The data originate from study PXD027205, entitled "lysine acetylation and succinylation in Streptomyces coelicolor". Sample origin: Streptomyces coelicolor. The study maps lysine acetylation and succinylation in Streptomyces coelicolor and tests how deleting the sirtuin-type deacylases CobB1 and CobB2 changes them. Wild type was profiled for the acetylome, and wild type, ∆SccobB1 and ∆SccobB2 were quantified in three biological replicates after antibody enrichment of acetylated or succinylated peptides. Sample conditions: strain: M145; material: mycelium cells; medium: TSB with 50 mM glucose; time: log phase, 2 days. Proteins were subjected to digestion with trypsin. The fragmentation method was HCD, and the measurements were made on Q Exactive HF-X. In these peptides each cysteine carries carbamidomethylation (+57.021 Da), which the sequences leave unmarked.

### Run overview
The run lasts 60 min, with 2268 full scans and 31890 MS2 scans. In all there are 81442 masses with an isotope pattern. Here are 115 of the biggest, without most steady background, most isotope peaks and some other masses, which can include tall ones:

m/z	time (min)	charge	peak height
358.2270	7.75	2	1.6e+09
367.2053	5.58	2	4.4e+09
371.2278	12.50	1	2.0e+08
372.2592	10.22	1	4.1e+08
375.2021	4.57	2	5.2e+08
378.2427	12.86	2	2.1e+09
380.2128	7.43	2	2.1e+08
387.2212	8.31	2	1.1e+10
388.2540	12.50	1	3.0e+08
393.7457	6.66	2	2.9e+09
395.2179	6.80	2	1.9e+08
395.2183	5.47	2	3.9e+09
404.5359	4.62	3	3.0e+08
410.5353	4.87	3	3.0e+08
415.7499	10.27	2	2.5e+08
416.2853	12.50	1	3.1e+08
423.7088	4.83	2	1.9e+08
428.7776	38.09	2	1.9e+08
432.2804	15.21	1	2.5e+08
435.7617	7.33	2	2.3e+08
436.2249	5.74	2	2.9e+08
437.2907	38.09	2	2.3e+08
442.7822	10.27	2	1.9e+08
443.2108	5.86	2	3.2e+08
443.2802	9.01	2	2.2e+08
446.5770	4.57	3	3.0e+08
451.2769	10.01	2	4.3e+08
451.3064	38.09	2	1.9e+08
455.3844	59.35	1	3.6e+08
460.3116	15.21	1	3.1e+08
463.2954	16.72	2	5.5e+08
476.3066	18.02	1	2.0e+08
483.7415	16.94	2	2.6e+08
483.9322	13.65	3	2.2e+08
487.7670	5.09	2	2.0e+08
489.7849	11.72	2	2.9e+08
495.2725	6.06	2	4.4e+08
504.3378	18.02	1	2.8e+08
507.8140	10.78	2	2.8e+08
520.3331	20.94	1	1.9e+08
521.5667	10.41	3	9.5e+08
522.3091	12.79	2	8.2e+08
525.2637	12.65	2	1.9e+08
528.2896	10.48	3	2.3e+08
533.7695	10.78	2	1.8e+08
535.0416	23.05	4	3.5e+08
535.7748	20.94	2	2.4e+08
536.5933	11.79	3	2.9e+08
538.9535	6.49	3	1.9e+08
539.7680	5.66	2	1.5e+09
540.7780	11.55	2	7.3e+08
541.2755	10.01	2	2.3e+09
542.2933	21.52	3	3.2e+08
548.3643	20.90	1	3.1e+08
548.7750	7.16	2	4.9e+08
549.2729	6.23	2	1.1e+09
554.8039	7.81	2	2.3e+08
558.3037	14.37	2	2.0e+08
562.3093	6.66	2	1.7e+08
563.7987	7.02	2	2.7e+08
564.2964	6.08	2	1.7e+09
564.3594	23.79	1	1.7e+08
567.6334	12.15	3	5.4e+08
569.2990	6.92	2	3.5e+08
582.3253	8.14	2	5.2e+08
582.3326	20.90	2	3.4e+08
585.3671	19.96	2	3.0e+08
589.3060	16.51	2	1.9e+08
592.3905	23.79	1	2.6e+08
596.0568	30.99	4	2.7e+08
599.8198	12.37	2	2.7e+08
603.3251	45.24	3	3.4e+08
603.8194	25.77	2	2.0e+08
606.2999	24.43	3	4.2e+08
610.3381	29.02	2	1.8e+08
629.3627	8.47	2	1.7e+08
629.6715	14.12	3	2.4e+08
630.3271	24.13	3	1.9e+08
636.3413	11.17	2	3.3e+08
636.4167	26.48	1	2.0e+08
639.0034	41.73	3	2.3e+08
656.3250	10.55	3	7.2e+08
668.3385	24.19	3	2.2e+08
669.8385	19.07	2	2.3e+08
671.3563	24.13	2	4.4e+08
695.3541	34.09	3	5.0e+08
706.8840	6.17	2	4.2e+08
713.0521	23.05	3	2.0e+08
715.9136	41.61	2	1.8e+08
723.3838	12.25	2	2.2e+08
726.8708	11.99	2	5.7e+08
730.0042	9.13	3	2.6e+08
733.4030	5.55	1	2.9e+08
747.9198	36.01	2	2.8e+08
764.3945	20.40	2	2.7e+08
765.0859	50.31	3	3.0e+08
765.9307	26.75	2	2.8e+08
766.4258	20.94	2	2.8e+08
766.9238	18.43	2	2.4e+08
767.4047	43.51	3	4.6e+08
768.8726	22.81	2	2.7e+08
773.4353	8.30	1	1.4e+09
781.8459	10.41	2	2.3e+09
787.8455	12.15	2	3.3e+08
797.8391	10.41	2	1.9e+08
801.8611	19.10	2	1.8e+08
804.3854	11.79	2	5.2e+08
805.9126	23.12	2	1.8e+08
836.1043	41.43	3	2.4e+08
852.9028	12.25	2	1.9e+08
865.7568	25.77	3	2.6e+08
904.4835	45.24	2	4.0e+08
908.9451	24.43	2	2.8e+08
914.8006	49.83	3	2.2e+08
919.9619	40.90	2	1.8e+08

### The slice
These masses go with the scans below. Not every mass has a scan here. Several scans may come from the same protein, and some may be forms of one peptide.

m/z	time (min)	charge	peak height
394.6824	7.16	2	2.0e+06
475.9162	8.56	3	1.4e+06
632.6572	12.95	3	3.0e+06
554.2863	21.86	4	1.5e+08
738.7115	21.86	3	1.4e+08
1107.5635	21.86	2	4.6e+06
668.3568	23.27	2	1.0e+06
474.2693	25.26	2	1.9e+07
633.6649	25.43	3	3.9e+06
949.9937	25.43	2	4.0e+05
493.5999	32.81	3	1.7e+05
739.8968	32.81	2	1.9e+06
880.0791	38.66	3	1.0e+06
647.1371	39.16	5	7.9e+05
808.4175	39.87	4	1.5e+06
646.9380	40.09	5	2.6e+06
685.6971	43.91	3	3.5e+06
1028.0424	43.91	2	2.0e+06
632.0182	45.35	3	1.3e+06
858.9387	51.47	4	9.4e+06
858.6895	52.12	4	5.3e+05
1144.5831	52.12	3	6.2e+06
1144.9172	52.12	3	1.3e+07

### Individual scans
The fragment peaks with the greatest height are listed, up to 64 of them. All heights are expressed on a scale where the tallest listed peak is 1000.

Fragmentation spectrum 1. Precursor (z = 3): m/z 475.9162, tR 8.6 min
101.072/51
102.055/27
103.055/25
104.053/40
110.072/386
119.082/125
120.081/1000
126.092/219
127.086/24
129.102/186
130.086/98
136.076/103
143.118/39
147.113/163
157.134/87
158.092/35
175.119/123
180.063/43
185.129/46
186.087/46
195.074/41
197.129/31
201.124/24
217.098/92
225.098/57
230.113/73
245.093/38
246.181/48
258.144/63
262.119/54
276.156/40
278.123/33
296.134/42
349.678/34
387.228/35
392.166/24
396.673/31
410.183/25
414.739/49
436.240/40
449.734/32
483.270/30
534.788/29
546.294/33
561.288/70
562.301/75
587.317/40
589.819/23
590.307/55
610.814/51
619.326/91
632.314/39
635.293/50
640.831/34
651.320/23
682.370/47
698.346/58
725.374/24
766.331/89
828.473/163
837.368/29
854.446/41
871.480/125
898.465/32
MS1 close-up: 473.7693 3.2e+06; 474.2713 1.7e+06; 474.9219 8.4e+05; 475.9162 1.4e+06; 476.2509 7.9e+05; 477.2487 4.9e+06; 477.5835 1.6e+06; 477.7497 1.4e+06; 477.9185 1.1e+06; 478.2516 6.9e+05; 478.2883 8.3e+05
Possible peptides:
* TQQGLSLHGVEEK 99%
Annotation:
110.07: imm H
129.10: y1-H2O
147.11: y1
130.09: y1-NH3
230.11: b2
561.29: y5
258.14: y2-H2O
698.35: y6
590.31: y11-NH3²⁺
101.07: imm Q
276.16: y2
349.68: y6²⁺
449.73: y8²⁺
898.47: y8
534.79: y10²⁺
102.06: imm E

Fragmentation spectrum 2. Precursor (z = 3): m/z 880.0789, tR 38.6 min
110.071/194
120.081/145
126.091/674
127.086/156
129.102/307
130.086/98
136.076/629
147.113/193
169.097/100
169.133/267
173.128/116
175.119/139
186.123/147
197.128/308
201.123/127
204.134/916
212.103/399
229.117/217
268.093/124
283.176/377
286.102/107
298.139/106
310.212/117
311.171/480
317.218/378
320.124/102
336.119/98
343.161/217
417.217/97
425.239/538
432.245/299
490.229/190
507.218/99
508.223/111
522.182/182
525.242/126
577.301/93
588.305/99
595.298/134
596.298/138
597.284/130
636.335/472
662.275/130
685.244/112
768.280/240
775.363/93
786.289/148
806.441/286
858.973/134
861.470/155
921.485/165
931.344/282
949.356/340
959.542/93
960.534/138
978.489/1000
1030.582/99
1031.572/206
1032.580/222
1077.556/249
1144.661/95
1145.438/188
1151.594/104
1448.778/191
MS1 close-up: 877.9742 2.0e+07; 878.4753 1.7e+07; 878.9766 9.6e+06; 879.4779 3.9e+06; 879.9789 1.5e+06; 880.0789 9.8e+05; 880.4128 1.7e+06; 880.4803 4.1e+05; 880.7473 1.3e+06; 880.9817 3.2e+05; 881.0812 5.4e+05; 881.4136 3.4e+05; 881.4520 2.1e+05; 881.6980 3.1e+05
Possible peptides:
* YGDGEYTYPVIDSTVGDK(+42.01)GFDIGK 99%
Annotation:
978.49: y9
204.13: y2
126.09: imm K(ac)-NH3
136.08: imm Y
425.24: int. PVID
636.34: y6
317.22: y3
949.36: b8
197.13: int. PV
129.10: y1-H2O
432.25: y4
806.44: y7
931.34: b8-H2O
169.13: int. PV-CO
1077.56: y10
768.28: b7-H2O
229.12: int. ID
343.16: int. GDK(+42.01)
147.11: y1
490.23: int. DK(+42.01)GF
522.18: b5
786.29: b7
186.12: y2-H2O
120.08: imm F
201.12: int. TV
310.21: int. PVI
173.13: int. TV-CO
685.24: b6
320.12: int. GFD
130.09: y1-NH3
336.12: b3

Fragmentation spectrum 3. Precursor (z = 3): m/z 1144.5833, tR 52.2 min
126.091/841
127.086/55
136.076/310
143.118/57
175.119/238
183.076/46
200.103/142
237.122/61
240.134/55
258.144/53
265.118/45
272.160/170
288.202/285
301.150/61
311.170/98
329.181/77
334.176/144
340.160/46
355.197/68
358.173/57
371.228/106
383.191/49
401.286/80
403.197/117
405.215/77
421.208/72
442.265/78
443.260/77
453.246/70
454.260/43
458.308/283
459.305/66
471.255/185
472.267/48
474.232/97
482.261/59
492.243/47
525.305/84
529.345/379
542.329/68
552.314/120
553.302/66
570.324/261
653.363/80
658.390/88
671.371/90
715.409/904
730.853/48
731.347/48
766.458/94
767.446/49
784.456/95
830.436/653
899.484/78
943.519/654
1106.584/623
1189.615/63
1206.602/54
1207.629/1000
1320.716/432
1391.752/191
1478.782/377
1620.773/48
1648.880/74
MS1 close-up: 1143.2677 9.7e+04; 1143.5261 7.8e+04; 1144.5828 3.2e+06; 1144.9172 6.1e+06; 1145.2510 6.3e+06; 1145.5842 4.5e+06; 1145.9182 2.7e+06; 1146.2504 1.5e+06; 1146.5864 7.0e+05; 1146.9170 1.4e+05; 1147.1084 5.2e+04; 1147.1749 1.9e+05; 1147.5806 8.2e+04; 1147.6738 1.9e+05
Possible peptides:
* AQTGLVTLDSGYGNTAAYK(+42.01)SAITYLDGEAGILR 99%
Annotation:
1207.63: y11
715.41: y7
126.09: imm K(ac)-NH3
943.52: y9
830.44: y8
1106.58: y10
1320.72: y12
529.35: y5
1478.78: y14
136.08: imm Y
288.20: y2
458.31: y4
570.32: b6
175.12: y1
1391.75: y13
471.26: b5
272.16: int. TGL
334.18: int. YK(+42.01)
200.10: b2
552.31: b6-H2O
403.20: int. YK(+42.01)S-H2O
371.23: int. TGLV
311.17: int. K(+42.01)SA-H2O
784.46: b8
671.37: b7
658.39: y6
401.29: y3
653.36: b7-H2O
899.48: b9
442.27: int. K(+42.01)SAI
329.18: int. K(+42.01)SA
405.22: int. AYK(+42.01)
443.26: a5
1648.88: y15
421.21: int. YK(+42.01)S
453.25: b5-H2O
542.33: a6
553.30: b6-NH3
1189.62: y11-H2O
301.15: b3
237.12: int. TY-CO
358.17: b4
143.12: imm K(ac)
240.13: int. K(+42.01)S-H2O
1206.60: b12
258.14: int. K(+42.01)S
1620.77: b17
472.27: y9²⁺
492.24: int. AYK(+42.01)S
340.16: b4-H2O
183.08: b2-NH3
265.12: int. TY

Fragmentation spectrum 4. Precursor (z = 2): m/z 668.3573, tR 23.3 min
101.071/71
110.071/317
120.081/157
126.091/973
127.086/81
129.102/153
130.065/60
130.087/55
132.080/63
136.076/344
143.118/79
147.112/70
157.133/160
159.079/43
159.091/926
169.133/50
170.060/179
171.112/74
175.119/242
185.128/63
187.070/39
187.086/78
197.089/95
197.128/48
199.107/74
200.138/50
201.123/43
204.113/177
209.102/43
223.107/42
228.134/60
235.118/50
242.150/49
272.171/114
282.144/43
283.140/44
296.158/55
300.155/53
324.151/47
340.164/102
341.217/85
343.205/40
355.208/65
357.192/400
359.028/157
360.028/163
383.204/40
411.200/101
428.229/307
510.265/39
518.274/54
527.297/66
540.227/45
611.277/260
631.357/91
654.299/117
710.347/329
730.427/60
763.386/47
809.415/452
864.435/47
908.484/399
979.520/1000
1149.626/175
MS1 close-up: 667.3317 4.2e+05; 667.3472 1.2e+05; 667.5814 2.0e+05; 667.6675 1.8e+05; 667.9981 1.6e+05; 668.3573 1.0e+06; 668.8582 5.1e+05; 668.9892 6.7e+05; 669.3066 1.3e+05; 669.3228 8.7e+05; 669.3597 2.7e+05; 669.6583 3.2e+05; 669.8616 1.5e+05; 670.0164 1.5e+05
Possible peptides:
* WK(+42.01)AVVVGSYER 99%
Annotation:
979.52: y9
126.09: imm K(ac)-NH3
159.09: imm W
809.42: y7
357.19: b2
908.48: y8
136.08: imm Y
710.35: y6
428.23: b3
611.28: y5
175.12: y1
1149.63: y10
340.16: b2-NH3
411.20: b3-NH3
341.22: int. K(+42.01)AV
143.12: imm K(ac)
171.11: int. AV
527.30: b4
242.15: int. K(+42.01)A

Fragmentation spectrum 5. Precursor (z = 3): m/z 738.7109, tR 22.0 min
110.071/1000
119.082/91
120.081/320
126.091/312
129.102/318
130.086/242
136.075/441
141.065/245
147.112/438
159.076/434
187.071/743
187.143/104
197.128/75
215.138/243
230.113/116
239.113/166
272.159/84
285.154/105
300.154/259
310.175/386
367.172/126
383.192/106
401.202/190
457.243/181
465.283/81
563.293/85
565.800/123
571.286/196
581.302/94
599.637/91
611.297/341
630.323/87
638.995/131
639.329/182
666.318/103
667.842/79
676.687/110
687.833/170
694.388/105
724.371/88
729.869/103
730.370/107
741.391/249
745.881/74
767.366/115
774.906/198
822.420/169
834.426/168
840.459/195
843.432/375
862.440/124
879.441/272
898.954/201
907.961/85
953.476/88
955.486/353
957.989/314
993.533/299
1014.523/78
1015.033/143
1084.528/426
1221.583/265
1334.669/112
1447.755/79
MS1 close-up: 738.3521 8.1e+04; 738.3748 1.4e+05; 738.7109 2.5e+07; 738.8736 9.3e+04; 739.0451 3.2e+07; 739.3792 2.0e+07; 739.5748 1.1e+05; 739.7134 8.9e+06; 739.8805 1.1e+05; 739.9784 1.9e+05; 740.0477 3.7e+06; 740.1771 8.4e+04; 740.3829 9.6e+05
Possible peptides:
* GEITQHTLLHEDVK(+42.01)NFYK 99%
Annotation:
110.07: imm H
187.07: b2
136.08: imm Y
147.11: y1
159.08: a2
1084.53: y8
310.18: y2
843.43: y13²⁺
955.49: y7
611.30: y9²⁺
120.08: imm F
129.10: y1-H2O
957.99: y15²⁺
126.09: imm K(ac)-NH3
993.53: b9
879.44: b15²⁺
1221.58: y9
300.15: b3
741.39: y5
215.14: int. IT
130.09: y1-NH3
898.95: y14-NH3²⁺
774.91: y12²⁺
571.29: y4
840.46: y6
401.20: b4
639.33: y15³⁺+i
457.24: y3
687.83: b12²⁺
822.42: b14²⁺
834.43: y13-H2O²⁺
239.11: int. HT
1015.03: y16²⁺+i
639.00: y15³⁺
367.17: int. TQH
862.44: b8-H2O
565.80: b10²⁺
230.11: int. TQ
767.37: b7
1334.67: y10
676.69: y16³⁺
383.19: b4-H2O
285.15: int. K(+42.01)N
187.14: int. IT-CO
666.32: b6
630.32: b11²⁺
272.16: a3
465.28: int. HTLL
1447.76: y11
667.84: y10²⁺
1014.52: y16²⁺
197.13: int. IT-H2O

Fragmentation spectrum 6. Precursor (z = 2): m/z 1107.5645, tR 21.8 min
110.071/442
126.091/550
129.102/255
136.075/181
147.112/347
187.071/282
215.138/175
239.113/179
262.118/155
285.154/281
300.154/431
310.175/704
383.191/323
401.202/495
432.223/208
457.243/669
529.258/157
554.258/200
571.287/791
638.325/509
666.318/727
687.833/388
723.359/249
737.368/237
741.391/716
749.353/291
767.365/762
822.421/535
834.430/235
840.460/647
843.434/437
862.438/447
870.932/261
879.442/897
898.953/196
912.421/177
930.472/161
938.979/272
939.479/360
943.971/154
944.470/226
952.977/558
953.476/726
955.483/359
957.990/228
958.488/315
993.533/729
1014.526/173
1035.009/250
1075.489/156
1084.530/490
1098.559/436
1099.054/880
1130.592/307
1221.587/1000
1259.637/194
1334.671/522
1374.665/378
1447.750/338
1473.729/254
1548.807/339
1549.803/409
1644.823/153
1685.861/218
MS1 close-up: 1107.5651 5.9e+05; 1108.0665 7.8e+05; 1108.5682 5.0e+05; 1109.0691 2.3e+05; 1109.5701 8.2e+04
The same neutral mass as scan 5, in a different charge state and at about the same time. Recurring here: that scan's y7, y8, y9, y10, y11, y13²⁺, y15²⁺ and y16²⁺.
Possible peptides:
* GEITQHTLLHEDVK(+42.01)NFYK 99%
Annotation:
1221.59: y9
879.44: b15²⁺
1099.05: p-NH3²⁺
571.29: y4
767.37: b7
993.53: b9
666.32: b6
953.48: b16²⁺+i
741.39: y5
310.18: y2
457.24: y3
840.46: y6
952.98: b16²⁺
126.09: imm K(ac)-NH3
822.42: b14²⁺
1334.67: y10
638.33: a6
401.20: b4
1084.53: y8
862.44: b8-H2O
110.07: imm H
843.43: y13²⁺
1098.56: p-H2O²⁺
300.15: b3
1549.80: y12+i
687.83: b12²⁺
1374.67: b12
955.48: y7
147.11: y1
1548.81: y12
1447.75: y11
383.19: b4-H2O
958.49: y15²⁺+i
1130.59: b10
749.35: b7-H2O
187.07: b2
285.15: int. K(+42.01)N
870.93: b15-NH3²⁺
129.10: y1-H2O
1473.73: b13
737.37: b13²⁺
834.43: y13-H2O²⁺
957.99: y15²⁺
944.47: b16-NH3²⁺
1685.86: y13
432.22: int. K(+42.01)NF
554.26: y4-NH3
898.95: y14-NH3²⁺
1259.64: b11
136.08: imm Y
239.11: int. HT
215.14: int. IT
1014.53: y16²⁺
529.26: b5
262.12: int. NF
943.97: b16-H2O²⁺

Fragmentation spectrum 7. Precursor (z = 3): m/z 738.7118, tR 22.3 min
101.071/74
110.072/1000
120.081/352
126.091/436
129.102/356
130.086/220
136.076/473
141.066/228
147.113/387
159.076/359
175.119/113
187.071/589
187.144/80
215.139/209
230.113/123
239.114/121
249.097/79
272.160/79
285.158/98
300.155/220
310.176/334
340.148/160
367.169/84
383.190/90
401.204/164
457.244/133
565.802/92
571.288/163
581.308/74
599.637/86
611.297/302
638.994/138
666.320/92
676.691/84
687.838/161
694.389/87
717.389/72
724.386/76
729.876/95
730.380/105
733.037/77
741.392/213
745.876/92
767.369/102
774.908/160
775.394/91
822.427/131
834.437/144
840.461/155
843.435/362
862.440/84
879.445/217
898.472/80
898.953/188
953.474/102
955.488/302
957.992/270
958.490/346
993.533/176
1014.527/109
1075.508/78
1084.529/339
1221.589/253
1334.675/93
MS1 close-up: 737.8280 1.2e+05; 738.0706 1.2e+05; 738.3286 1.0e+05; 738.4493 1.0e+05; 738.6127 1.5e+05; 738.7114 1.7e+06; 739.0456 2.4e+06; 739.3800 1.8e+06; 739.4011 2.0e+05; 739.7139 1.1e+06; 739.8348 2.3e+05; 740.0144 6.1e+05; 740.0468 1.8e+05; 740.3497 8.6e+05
The same neutral mass as scan 6, at another charge and at about the same time. Recurring here: scan 6's y6, y7, y8, y9, y10, y13²⁺, y15²⁺ and y16²⁺.
Possible peptides:
* GEITQHTLLHEDVK(+42.01)NFYK 99%
Annotation:
110.07: imm H
187.07: b2
136.08: imm Y
126.09: imm K(ac)-NH3
147.11: y1
843.44: y13²⁺
159.08: a2
129.10: y1-H2O
120.08: imm F
958.49: y15²⁺+i
1084.53: y8
310.18: y2
611.30: y9²⁺
955.49: y7
957.99: y15²⁺
1221.59: y9
300.16: b3
130.09: y1-NH3
879.45: b15²⁺
741.39: y5
215.14: int. IT
898.95: y14-NH3²⁺
993.53: b9
401.20: b4
571.29: y4
687.84: b12²⁺
774.91: y12²⁺
840.46: y6
834.44: y13-H2O²⁺
638.99: y15³⁺
457.24: y3
822.43: b14²⁺
230.11: int. TQ
239.11: int. HT
1014.53: y16²⁺
767.37: b7
285.16: int. K(+42.01)N
1334.68: y10
565.80: b10²⁺
666.32: b6
383.19: b4-H2O
862.44: b8-H2O
676.69: y16³⁺
367.17: int. TQH
187.14: int. IT-CO
272.16: a3
733.04: p-NH3³⁺
724.39: y11²⁺
101.07: imm Q

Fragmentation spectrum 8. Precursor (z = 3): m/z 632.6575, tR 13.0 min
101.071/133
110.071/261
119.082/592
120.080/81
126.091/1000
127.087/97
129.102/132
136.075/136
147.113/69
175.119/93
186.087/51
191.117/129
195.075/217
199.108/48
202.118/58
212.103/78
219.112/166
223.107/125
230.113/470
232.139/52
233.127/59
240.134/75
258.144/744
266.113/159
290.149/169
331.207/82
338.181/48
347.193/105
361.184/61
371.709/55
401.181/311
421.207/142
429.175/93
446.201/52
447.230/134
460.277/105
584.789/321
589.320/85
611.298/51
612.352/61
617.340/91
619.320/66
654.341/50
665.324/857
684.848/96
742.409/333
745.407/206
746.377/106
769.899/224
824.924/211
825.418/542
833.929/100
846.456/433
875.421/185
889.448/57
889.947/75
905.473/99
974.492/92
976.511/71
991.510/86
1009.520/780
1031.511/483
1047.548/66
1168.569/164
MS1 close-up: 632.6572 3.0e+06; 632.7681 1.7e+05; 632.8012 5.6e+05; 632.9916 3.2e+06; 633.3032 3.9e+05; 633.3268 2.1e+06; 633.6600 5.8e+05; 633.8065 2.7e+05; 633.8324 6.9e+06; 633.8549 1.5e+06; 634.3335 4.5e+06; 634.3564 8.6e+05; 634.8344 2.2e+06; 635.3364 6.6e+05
Compared with scan 1, the neutral mass is about 470.22 Da heavier. Recurring here: that scan's b2. Moved by the same mass, divided by the ion's charge: scan 1's y1 to 617.34 (y5 here), y2 to 746.38 (y6 here), y5 to 1031.51 (y9 here), y6 to 1168.57 (y10 here), y6²⁺ to 584.79 (y10²⁺ here).
Possible peptides:
* TQQGLSLHGVEEK(+42.01)SQGR 99%
Annotation:
126.09: imm K(ac)-NH3
258.14: int. GLS
825.42: y15-NH3²⁺
1031.51: y9
230.11: b2
584.79: y10²⁺
110.07: imm H
769.90: y14²⁺
824.92: y15-H2O²⁺
875.42: y7
1168.57: y10
447.23: y4
101.07: imm Q
746.38: y6
833.93: y15²⁺
684.85: y12²⁺
175.12: y1
974.49: y8
617.34: y5
212.10: b2-H2O
889.95: y16-NH3²⁺+i
240.13: int. GLS-H2O
202.12: a2
889.45: y16-NH3²⁺
232.14: y2
338.18: int. SLH

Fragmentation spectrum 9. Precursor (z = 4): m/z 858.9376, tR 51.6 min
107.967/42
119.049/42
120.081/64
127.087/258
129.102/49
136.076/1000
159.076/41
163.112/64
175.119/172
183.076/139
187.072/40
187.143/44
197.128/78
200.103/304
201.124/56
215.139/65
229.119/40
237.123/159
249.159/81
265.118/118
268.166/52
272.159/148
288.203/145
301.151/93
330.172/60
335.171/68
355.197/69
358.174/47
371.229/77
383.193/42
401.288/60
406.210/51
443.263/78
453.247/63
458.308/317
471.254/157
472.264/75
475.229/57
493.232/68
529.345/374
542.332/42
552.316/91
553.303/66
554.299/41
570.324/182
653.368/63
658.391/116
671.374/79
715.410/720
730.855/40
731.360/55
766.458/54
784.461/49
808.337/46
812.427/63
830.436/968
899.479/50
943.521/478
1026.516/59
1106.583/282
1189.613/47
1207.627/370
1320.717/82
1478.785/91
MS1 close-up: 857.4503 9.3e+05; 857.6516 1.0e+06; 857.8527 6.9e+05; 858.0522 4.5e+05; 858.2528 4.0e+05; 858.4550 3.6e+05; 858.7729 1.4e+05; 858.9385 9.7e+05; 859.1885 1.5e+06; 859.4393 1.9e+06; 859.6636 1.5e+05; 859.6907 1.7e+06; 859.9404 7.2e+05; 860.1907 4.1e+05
Possible peptides:
* AQTGLVTLDSGYGNTAAYK(+42.01)SAITYLDGEAGILR via the M+1 peak 70%
* AQTGLVTLDSGYGN(+0.98)TAAYK(+42.01)SAITYLDGEAGILR 25%
Annotation (first sequence):
136.08: imm Y
830.44: y8
715.41: y7
943.52: y9
529.35: y5
1207.63: y11
458.31: y4
200.10: b2
1106.58: y10
570.32: b6
175.12: y1
237.12: int. TY-CO
471.25: b5
272.16: int. TGL
288.20: y2
183.08: b2-NH3
265.12: int. TY
658.39: y6
301.15: b3
552.32: b6-H2O
1478.79: y14
1320.72: y12
671.37: b7
443.26: a5
197.13: int. TL-H2O
371.23: int. TGLV
472.26: y9²⁺
493.23: int. TYLD
553.30: b6-NH3
215.14: int. TL
653.37: b7-H2O
812.43: y8-H2O
453.25: b5-H2O
401.29: y3
1026.52: b11-NH3
201.12: int. VT
899.48: b9
784.46: b8
358.17: b4
1189.61: y11-H2O
187.14: int. TL-CO
542.33: a6
159.08: int. TG
229.12: int. LD
187.07: int. GE

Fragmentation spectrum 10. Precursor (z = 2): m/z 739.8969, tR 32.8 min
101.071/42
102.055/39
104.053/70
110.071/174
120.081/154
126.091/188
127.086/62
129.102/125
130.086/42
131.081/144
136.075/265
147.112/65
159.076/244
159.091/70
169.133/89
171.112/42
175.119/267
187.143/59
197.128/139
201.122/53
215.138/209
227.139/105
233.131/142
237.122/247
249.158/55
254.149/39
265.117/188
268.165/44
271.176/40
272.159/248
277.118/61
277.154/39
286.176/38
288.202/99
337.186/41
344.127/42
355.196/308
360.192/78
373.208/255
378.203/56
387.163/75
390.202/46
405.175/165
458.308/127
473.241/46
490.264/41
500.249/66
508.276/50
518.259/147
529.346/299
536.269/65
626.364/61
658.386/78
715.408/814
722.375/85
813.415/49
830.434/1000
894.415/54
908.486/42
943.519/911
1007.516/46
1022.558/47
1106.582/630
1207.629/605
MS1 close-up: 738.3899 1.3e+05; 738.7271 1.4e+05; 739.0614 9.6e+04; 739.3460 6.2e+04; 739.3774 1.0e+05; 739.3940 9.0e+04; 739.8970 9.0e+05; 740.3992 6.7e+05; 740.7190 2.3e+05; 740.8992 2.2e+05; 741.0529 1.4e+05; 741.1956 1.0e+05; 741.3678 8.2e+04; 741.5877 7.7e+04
Relative to scan 3, the neutral mass is about 1952.95 Da lighter. Recurring here: scan 3's y4, y5, y6, y7, y8, y9, y10 and y11.
Possible peptides:
* SAITYLDGEAGILR 99%
Annotation:
830.43: y8
943.52: y9
715.41: y7
1106.58: y10
1207.63: y11
355.20: b4-H2O
529.35: y5
175.12: y1
136.08: imm Y
373.21: b4
272.16: b3
237.12: int. TY-CO
159.08: b2
215.14: int. IT
265.12: int. TY
518.26: b5-H2O
131.08: a2
197.13: int. IT-H2O
458.31: y4
288.20: y2
658.39: y6
360.19: int. ITY-H2O
536.27: b5
187.14: int. IT-CO
378.20: int. ITY
249.16: int. YL-CO
508.28: a5
813.42: y8-NH3
268.17: int. AIT-H2O
171.11: int. GI
271.18: y2-NH3
102.06: imm E
254.15: b3-H2O
277.15: int. YL
286.18: int. AIT

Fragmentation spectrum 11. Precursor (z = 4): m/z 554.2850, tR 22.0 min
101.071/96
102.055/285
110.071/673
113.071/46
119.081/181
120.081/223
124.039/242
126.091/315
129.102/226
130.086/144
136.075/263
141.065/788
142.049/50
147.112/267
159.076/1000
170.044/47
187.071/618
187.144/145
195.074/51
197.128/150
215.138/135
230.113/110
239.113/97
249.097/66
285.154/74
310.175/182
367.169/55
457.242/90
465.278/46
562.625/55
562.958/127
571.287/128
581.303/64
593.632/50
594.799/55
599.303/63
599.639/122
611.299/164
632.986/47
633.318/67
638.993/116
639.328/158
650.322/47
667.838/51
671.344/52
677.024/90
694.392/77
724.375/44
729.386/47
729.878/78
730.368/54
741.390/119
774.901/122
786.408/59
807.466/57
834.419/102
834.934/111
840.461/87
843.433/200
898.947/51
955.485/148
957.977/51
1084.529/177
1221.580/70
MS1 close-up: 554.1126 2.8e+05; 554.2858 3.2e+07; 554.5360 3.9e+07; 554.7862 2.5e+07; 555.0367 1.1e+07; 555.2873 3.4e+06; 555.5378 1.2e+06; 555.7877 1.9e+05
The same neutral mass as scan 5, in a different charge state and at about the same time. Recurring here: scan 5's y8, y9, y9²⁺, y10²⁺, y12²⁺, y13²⁺, y15²⁺ and y15³⁺.
Possible peptides:
* GEITQHTLLHEDVK(+42.01)NFYK 99%
Annotation:
159.08: a2
110.07: imm H
187.07: b2
126.09: imm K(ac)-NH3
102.06: imm E
147.11: y1
136.08: imm Y
129.10: y1-H2O
120.08: imm F
843.43: y13²⁺
310.18: y2
1084.53: y8
611.30: y9²⁺
639.33: y15³⁺+i
197.13: int. IT-H2O
955.49: y7
187.14: int. IT-CO
130.09: y1-NH3
215.14: int. IT
571.29: y4
774.90: y12²⁺
741.39: y5
638.99: y15³⁺
230.11: int. TQ
239.11: int. HT
101.07: imm Q
457.24: y3
840.46: y6
285.15: int. K(+42.01)N
1221.58: y9
367.17: int. TQH
562.63: y13³⁺
898.95: y14-NH3²⁺
957.98: y15²⁺
667.84: y10²⁺
465.28: int. HTLL
724.38: y11²⁺

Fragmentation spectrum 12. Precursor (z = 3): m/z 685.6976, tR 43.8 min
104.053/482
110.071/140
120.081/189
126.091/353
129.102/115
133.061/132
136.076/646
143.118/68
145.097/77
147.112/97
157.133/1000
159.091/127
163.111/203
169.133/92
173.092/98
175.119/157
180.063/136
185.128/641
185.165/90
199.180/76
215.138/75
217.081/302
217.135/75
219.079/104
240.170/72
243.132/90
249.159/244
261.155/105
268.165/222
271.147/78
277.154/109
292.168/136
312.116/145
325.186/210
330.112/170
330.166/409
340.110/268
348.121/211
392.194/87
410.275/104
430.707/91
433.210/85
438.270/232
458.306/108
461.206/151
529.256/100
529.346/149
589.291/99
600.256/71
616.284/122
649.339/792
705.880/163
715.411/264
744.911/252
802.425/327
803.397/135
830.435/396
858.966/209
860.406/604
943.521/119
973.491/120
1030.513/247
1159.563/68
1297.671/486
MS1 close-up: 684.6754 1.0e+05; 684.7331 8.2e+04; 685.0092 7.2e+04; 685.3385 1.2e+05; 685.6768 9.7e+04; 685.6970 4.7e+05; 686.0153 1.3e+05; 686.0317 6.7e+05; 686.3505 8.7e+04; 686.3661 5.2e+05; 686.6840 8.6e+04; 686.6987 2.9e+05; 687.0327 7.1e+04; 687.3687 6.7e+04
Against scan 3, the neutral mass is about 1376.66 Da lighter. Shared peaks include that scan's y1, y4, y5, y7, y8 and y9.
Possible peptides:
* TAAYK(+42.01)SAITYLDGEAGILR 90%
Annotation:
136.08: imm Y
830.44: y8
126.09: imm K(ac)-NH3
715.41: y7
175.12: y1
529.35: y5
943.52: y9
458.31: y4
173.09: b2
145.10: a2
143.12: imm K(ac)

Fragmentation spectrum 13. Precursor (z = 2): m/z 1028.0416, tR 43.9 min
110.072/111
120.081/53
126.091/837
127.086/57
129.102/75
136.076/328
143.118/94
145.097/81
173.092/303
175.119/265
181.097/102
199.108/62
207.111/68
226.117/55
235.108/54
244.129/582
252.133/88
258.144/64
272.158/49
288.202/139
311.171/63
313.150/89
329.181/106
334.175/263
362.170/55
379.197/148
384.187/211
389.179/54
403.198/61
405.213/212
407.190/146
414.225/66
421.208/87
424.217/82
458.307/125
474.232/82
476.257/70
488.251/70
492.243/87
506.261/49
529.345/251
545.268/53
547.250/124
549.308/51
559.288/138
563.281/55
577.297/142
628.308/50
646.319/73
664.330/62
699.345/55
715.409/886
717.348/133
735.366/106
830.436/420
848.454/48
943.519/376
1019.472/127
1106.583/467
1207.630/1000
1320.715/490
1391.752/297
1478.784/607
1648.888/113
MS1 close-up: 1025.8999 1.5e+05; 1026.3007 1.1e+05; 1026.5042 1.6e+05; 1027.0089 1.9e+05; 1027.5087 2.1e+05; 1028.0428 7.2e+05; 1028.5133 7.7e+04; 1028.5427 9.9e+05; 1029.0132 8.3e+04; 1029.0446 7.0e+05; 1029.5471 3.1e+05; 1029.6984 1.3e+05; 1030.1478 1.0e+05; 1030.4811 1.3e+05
The same neutral mass as scan 12, in a different charge state and at about the same time. The peaks in common include that scan's b2, y1, y4, y5, y7, y8 and y9.
Possible peptides:
* TAAYK(+42.01)SAITYLDGEAGILR 99%
Annotation:
1207.63: y11
715.41: y7
126.09: imm K(ac)-NH3
1478.78: y14
244.13: b3
1320.72: y12
1106.58: y10
830.44: y8
943.52: y9
136.08: imm Y
173.09: b2
1391.75: y13
175.12: y1
334.18: int. YK(+42.01)
529.35: y5
405.21: int. AYK(+42.01)
379.20: a4
407.19: b4
577.30: b5
288.20: y2
559.29: b5-H2O
717.35: b7-H2O
458.31: y4
1648.89: y15
329.18: int. K(+42.01)SA
735.37: b7
143.12: imm K(ac)
421.21: int. YK(+42.01)S
492.24: int. AYK(+42.01)S
145.10: a2
646.32: b6-H2O
207.11: int. AY-CO
258.14: int. K(+42.01)S
311.17: int. K(+42.01)SA-H2O
664.33: b6
403.20: int. YK(+42.01)S-H2O
226.12: b3-H2O
699.35: b13²⁺
389.18: b4-H2O
235.11: int. AY
272.16: int. SAI
848.45: b8

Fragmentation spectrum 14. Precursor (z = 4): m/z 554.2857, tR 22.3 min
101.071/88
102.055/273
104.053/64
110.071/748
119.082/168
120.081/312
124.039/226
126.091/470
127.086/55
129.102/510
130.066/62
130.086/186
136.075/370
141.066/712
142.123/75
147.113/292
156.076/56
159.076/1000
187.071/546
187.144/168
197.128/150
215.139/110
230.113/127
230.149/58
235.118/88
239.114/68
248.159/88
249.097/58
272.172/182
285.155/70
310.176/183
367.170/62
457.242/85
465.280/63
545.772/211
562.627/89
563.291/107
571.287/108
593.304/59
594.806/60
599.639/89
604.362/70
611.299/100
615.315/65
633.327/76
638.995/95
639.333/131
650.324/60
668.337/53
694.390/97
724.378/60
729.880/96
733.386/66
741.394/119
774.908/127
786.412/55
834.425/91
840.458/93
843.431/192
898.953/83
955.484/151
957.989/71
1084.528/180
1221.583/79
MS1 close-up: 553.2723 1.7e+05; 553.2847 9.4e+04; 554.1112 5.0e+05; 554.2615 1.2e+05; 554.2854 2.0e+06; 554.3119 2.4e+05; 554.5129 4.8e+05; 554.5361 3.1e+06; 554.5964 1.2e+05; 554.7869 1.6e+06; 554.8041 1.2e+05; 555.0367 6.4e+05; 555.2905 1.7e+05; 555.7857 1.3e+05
The same neutral mass as scan 7, in a different charge state and at about the same time. Recurring here: that scan's y8, y9, y9²⁺, y11²⁺, y12²⁺, y13²⁺, y15²⁺ and y15³⁺.
Possible peptides:
* GEITQHTLLHEDVK(+42.01)NFYK 99%
Annotation:
159.08: a2
110.07: imm H
187.07: b2
129.10: y1-H2O
126.09: imm K(ac)-NH3
136.08: imm Y
120.08: imm F
147.11: y1
102.06: imm E
843.43: y13²⁺
130.09: y1-NH3
310.18: y2
1084.53: y8
187.14: int. IT-CO
955.48: y7
197.13: int. IT-H2O
639.33: y15³⁺+i
230.11: int. TQ
774.91: y12²⁺
741.39: y5
215.14: int. IT
571.29: y4
611.30: y9²⁺
639.00: y15³⁺
840.46: y6
834.43: y13-H2O²⁺
562.63: y13³⁺
101.07: imm Q
457.24: y3
898.95: y14-NH3²⁺
1221.58: y9
957.99: y15²⁺
285.16: int. K(+42.01)N
239.11: int. HT
465.28: int. HTLL
367.17: int. TQH
724.38: y11²⁺

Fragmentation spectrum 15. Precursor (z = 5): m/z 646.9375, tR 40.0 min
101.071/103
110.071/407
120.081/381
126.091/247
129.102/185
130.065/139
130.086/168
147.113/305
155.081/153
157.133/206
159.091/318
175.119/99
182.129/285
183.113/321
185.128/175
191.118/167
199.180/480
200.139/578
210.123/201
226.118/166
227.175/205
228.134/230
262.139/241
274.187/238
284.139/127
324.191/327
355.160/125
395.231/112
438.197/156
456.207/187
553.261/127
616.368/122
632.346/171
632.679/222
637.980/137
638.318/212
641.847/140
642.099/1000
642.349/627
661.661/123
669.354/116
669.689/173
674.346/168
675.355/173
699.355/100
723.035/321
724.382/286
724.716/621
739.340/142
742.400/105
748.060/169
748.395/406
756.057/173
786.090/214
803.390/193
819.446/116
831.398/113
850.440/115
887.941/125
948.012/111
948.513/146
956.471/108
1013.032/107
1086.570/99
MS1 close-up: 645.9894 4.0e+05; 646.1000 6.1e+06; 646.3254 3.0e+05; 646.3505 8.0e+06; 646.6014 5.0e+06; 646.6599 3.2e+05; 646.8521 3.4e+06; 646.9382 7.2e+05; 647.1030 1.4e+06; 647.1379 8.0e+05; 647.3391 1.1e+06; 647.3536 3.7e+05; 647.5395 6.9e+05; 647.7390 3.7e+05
Possible peptides:
* ILPGAETPWVALAHLDEHGK(+42.01)HIEGVDEVR 90%
Annotation:
199.18: a2
110.07: imm H
723.04: y19³⁺
159.09: imm W
126.09: imm K(ac)-NH3
274.19: y2
638.32: y16³⁺+i
227.18: b2
803.39: y7
456.21: int. PGAET
756.06: y20³⁺
674.35: y6
226.12: int. PGA
637.98: y16³⁺
553.26: int. PGAETP
887.94: y15²⁺
355.16: int. PGAE
661.66: y17³⁺
850.44: y22³⁺
831.40: y14²⁺
956.47: y16²⁺
699.36: y18³⁺
175.12: y1

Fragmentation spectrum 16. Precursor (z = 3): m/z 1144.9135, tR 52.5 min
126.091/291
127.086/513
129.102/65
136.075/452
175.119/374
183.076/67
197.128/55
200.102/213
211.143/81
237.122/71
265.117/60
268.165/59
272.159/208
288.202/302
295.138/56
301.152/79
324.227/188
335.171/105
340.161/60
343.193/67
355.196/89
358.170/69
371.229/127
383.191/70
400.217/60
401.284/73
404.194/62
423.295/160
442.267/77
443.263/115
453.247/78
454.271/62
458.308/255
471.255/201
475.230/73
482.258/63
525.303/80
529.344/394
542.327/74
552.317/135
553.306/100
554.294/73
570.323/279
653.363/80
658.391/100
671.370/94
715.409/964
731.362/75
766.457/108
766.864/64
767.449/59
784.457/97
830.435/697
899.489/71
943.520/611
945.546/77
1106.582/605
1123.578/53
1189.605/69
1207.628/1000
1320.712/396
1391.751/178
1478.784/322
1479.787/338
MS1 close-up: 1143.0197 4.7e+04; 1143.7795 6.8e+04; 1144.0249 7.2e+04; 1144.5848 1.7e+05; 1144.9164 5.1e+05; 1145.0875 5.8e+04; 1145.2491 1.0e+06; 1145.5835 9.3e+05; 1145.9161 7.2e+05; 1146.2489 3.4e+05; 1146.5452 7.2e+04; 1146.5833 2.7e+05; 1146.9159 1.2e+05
Compared with scan 3, this peptide measures about 0.99 Da heavier. The peaks in common include that scan's y7, y8, y9, y10, y11, y12, y13 and y14.
Possible peptides:
* AQTGLVTLDSGYGN(+0.98)TAAYK(+42.01)SAITYLDGEAGILR 55%
* AQTGLVTLDSGYGNTAAYK(+42.01)SAITYLDGEAGILR via the M+1 peak 35%
Annotation (first sequence):
1207.63: y11
715.41: y7
830.44: y8
943.52: y9
1106.58: y10
136.08: imm Y
1320.71: y12
529.34: y5
175.12: y1
1479.79: y14+i
1478.78: y14
288.20: y2
126.09: imm K(ac)-NH3
570.32: b6
458.31: y4
200.10: b2
272.16: int. TGL
471.26: b5
1391.75: y13
552.32: b6-H2O
371.23: int. TGLV
443.26: a5
658.39: y6
784.46: b8
671.37: b7
653.36: b7-H2O
301.15: b3
453.25: b5-H2O
442.27: int. K(+42.01)SAI
542.33: a6
401.28: y3
237.12: int. TY-CO
899.49: b9
358.17: b4
183.08: b2-NH3
340.16: b4-H2O
265.12: int. TY
400.22: int. QTGL

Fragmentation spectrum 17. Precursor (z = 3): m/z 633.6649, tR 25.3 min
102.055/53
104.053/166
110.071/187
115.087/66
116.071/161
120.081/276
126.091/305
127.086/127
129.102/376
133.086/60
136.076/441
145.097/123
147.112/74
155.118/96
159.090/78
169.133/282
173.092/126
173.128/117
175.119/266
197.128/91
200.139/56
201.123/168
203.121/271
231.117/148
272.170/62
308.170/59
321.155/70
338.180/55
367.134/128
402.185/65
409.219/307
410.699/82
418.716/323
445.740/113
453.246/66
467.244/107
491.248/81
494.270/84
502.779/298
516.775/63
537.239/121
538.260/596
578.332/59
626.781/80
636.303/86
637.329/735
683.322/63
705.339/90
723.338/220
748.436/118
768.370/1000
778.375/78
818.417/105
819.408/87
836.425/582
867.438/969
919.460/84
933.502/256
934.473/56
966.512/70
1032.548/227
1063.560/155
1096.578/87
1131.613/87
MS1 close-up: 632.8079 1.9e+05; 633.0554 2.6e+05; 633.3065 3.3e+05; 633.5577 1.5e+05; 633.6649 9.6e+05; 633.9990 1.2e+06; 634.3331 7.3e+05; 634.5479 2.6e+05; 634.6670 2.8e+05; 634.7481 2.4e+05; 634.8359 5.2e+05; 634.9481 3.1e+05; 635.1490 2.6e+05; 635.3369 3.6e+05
Possible peptides:
* ISVK(+42.01)HNDPVVMVEAYR 99%
Annotation:
768.37: y6
867.44: y7
637.33: y5
538.26: y4
836.43: b7
136.08: imm Y
418.72: b7²⁺
409.22: y3
126.09: imm K(ac)-NH3
169.13: int. PV-CO
203.12: int. VM-CO
175.12: y1
1032.55: b9
110.07: imm H
201.12: b2
104.05: imm M
1063.56: y9
231.12: int. VM
367.13: int. HND
537.24: int. K(+42.01)HND
173.13: a2
467.24: b8²⁺
818.42: b7-H2O
197.13: int. PV
1131.61: b10
494.27: int. SVK(+42.01)H
321.16: y2-NH3
966.51: y8
516.78: b9²⁺
308.17: int. K(+42.01)H
338.18: y2
102.06: imm E

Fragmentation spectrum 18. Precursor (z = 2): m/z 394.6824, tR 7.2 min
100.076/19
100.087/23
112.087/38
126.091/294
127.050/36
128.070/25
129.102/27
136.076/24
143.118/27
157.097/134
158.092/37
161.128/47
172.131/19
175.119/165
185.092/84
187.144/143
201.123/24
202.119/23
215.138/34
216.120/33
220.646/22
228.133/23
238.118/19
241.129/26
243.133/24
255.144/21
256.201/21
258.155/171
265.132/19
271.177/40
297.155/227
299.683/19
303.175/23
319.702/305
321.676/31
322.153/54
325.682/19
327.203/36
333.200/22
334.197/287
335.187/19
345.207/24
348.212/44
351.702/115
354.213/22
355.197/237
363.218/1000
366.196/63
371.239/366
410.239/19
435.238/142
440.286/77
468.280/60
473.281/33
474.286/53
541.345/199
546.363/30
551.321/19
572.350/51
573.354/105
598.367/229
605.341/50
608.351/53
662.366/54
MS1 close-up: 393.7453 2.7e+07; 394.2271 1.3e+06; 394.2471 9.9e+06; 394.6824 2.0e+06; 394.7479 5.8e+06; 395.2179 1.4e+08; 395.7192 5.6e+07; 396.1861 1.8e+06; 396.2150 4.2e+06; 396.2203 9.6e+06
Possible peptides: unidentified

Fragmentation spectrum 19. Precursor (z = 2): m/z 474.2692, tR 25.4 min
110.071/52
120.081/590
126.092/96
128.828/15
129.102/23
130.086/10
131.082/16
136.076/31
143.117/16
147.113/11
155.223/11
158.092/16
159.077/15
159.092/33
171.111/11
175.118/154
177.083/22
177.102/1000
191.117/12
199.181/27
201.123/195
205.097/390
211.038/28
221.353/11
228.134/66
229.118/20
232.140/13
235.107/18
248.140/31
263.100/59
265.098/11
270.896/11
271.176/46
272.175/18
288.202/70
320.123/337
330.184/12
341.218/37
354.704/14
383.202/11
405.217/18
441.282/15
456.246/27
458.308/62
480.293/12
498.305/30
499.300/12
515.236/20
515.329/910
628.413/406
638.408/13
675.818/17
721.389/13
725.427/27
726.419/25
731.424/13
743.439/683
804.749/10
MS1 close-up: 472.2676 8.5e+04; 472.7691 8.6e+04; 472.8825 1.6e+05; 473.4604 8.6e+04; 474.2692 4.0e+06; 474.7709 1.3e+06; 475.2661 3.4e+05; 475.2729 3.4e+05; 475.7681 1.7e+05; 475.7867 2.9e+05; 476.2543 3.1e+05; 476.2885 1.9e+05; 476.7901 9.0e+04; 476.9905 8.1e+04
Possible peptides:
* GFDIGK(+42.01)LR 98%
Annotation:
177.10: a2
515.33: y4
743.44: y6
120.08: imm F
628.41: y5
205.10: b2
320.12: b3
201.12: int. DI-CO
175.12: y1
126.09: imm K(ac)-NH3
288.20: y2
228.13: int. GK(+42.01)
458.31: y3
263.10: int. FD
271.18: y2-NH3
341.22: int. IGK(+42.01)
498.31: y4-NH3
725.43: y6-H2O
456.25: int. DIGK(+42.01)
726.42: y6-NH3
229.12: int. DI
235.11: int. FD-CO
143.12: imm K(ac)
158.09: y1-NH3
441.28: y3-NH3
171.11: int. IG

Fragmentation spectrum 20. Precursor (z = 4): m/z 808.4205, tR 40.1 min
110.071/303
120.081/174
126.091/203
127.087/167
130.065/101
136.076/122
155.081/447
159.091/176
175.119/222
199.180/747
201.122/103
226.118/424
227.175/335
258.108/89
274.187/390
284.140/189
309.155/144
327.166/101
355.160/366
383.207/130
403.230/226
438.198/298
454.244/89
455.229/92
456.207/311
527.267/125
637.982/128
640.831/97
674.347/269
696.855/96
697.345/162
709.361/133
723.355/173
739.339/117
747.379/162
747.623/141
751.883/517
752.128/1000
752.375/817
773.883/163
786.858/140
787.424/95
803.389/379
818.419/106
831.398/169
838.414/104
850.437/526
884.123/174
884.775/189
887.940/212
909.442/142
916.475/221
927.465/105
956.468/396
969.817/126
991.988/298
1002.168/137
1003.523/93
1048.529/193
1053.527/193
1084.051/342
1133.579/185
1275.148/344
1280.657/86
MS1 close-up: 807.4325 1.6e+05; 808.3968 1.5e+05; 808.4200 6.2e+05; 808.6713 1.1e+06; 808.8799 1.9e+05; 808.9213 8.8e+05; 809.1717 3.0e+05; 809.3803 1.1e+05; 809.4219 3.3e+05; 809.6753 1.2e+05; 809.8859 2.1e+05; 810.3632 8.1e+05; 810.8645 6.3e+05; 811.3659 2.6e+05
Same neutral mass as scan 15, in a different charge state and at about the same time. The peaks in common include scan 15's y2, y6, y7, y14²⁺, y15²⁺, y16²⁺, y16³⁺ and y22³⁺.
Possible peptides:
* ILPGAETPWVALAHLDEHGK(+42.01)HIEGVDEVR 99%
Annotation:
752.13: y27⁴⁺+i
752.38: y27⁴⁺+2i
199.18: a2
850.44: y22³⁺
751.88: y27⁴⁺
155.08: int. PG
226.12: int. PGA
956.47: y16²⁺
274.19: y2
803.39: y7
355.16: int. PGAE
1275.15: y22²⁺
1084.05: y19²⁺
227.18: b2
456.21: int. PGAET
110.07: imm H
991.99: y17²⁺
674.35: y6
403.23: y3
175.12: y1
916.48: y8
887.94: y15²⁺
126.09: imm K(ac)-NH3
1048.53: y18²⁺
1053.53: y9
284.14: int. PW
1133.58: y20²⁺
159.09: imm W
884.12: y23³⁺
831.40: y14²⁺
127.09: int. PG-CO
773.88: y13²⁺
1002.17: y27³⁺
709.36: y12²⁺
383.21: int. PWV
637.98: y16³⁺
969.82: y26³⁺
527.27: y9²⁺
640.83: y11²⁺
258.11: int. GAE
454.24: int. PWVA
1280.66: y11

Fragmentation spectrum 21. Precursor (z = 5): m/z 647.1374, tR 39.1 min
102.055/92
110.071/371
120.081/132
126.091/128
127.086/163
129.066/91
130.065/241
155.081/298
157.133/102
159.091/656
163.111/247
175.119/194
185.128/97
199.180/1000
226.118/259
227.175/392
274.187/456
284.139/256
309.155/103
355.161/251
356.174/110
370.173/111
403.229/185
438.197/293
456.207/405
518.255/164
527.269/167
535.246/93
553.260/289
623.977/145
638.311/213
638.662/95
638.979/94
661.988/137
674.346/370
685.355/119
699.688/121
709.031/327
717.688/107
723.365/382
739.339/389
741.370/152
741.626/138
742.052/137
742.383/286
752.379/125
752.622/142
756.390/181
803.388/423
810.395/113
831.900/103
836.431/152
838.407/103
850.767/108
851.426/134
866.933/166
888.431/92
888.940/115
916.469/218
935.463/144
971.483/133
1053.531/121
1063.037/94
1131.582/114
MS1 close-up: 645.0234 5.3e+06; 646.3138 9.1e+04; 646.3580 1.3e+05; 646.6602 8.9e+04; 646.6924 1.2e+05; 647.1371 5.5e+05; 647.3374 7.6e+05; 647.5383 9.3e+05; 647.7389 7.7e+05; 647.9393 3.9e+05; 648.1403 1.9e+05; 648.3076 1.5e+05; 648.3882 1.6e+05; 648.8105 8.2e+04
Possible peptides: no confident match

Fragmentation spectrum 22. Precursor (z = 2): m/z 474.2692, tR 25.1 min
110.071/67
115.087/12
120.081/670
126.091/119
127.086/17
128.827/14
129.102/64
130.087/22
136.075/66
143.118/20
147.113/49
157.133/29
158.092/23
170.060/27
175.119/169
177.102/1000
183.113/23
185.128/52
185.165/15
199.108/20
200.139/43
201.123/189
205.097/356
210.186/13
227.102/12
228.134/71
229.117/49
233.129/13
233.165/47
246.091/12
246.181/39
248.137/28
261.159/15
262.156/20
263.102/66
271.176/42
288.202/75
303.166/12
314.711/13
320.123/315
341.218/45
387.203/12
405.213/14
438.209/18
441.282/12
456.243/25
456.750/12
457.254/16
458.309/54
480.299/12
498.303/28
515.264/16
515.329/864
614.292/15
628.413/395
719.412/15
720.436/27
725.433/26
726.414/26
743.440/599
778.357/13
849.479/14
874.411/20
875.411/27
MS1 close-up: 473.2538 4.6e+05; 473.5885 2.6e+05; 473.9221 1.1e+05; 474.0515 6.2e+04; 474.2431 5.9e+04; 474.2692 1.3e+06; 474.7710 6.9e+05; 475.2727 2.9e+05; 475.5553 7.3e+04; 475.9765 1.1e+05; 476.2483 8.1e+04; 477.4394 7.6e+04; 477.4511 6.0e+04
Same precursor as scan 19 and at about the same time. Shared peaks include that scan's b2, b3, y1, y2, y3, y4, y5 and y6.
Possible peptides:
* GFDIGK(+42.01)LR 95%
Annotation:
177.10: a2
515.33: y4
120.08: imm F
743.44: y6
628.41: y5
205.10: b2
320.12: b3
201.12: int. DI-CO
175.12: y1
126.09: imm K(ac)-NH3
288.20: y2
228.13: int. GK(+42.01)
263.10: int. FD
458.31: y3
229.12: int. DI
341.22: int. IGK(+42.01)
200.14: int. GK(+42.01)-CO
271.18: y2-NH3
498.30: y4-NH3
725.43: y6-H2O
726.41: y6-NH3
456.24: int. DIGK(+42.01)
158.09: y1-NH3
143.12: imm K(ac)
314.71: y5²⁺
441.28: y3-NH3

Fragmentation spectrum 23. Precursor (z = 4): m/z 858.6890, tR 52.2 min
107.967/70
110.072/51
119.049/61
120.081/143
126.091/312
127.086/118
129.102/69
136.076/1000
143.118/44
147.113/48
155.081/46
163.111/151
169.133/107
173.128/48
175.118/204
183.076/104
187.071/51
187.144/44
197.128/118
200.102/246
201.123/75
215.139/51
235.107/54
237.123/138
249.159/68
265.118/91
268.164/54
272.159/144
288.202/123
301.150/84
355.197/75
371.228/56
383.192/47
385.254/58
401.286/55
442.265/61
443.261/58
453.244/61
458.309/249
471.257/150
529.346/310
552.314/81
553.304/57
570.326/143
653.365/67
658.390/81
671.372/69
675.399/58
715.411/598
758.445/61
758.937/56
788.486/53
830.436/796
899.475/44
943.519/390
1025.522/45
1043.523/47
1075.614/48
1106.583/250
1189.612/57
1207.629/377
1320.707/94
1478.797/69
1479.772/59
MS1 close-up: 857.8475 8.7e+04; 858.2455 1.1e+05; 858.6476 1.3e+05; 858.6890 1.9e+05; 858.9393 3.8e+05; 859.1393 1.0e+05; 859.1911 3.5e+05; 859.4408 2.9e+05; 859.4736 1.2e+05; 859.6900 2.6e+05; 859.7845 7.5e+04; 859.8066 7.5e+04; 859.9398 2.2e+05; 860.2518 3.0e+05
Same neutral mass as scan 3, at another charge and at about the same time. The peaks in common include scan 3's y6, y7, y8, y9, y10, y11, y12 and y14.
Possible peptides:
* AQTGLVTLDSGYGNTAAYK(+42.01)SAITYLDGEAGILR 99%
Annotation:
136.08: imm Y
830.44: y8
715.41: y7
943.52: y9
1207.63: y11
126.09: imm K(ac)-NH3
529.35: y5
1106.58: y10
458.31: y4
200.10: b2
175.12: y1
471.26: b5
272.16: int. TGL
570.33: b6
237.12: int. TY-CO
288.20: y2
197.13: int. TL-H2O
183.08: b2-NH3
1320.71: y12
265.12: int. TY
301.15: b3
658.39: y6
552.31: b6-H2O
201.12: int. VT
671.37: b7
1478.80: y14
653.37: b7-H2O
453.24: b5-H2O
442.27: int. K(+42.01)SAI
443.26: a5
1189.61: y11-H2O
553.30: b6-NH3
371.23: int. TGLV
401.29: y3
235.11: int. AY
187.07: int. GE
215.14: int. TL
173.13: int. VT-CO
1025.52: y29³⁺
899.48: b9
187.14: int. TL-CO
143.12: imm K(ac)

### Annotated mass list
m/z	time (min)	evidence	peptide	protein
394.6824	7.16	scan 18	unknown	-
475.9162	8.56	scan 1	TQQGLSLHGVEEK	bldD
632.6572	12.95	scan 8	TQQGLSLHGVEEK(+42.01)SQGR	bldD
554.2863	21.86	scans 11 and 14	GEITQHTLLHEDVK(+42.01)NFYK	citA
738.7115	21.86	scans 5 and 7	GEITQHTLLHEDVK(+42.01)NFYK	citA
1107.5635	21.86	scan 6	GEITQHTLLHEDVK(+42.01)NFYK	citA
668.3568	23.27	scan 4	WK(+42.01)AVVVGSYER	bldD
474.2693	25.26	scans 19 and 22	GFDIGK(+42.01)LR	citA
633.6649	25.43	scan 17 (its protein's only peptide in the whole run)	ISVK(+42.01)HNDPVVMVEAYR	ispG1 (or a close relative) (rests on one peptide)
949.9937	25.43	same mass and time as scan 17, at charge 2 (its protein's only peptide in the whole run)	ISVK(+42.01)HNDPVVMVEAYR	ispG1 (or a close relative) (rests on one peptide)
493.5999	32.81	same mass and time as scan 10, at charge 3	SAITYLDGEAGILR	citA
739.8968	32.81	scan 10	SAITYLDGEAGILR	citA
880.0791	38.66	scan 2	YGDGEYTYPVIDSTVGDK(+42.01)GFDIGK	citA
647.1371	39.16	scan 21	unknown	-
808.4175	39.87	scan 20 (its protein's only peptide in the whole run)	ILPGAETPWVALAHLDEHGK(+42.01)HIEGVDEVR	DUF885 domain-containing protein (Q93IX4) (rests on one peptide)
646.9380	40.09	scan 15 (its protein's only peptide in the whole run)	ILPGAETPWVALAHLDEHGK(+42.01)HIEGVDEVR	DUF885 domain-containing protein (Q93IX4) (rests on one peptide)
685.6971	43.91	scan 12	TAAYK(+42.01)SAITYLDGEAGILR	citA
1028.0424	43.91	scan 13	TAAYK(+42.01)SAITYLDGEAGILR	citA
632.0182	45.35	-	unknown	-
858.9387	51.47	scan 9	AQTGLVTLDSGYGNTAAYK(+42.01)SAITYLDGEAGILR via the M+1 peak (uncertain)	citA
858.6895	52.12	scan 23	AQTGLVTLDSGYGNTAAYK(+42.01)SAITYLDGEAGILR	citA
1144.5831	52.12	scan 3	AQTGLVTLDSGYGNTAAYK(+42.01)SAITYLDGEAGILR	citA
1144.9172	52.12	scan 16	AQTGLVTLDSGYGN(+0.98)TAAYK(+42.01)SAITYLDGEAGILR (uncertain)	citA

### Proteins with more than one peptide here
- Scans 1, 4 and 8: 3 peptides of DNA-binding protein (bldD, Q7AKQ8). These scans cover residues 18-45 of its 167 residues.
- Scans 2, 3, 5, 6, 7, 9, 10, 11, 12, 13, 14, 16, 19, 22 and 23: 6 peptides of Citrate synthase (citA, Q9R339). These scans cover residues 10-68 and 106-123 of its 429 residues.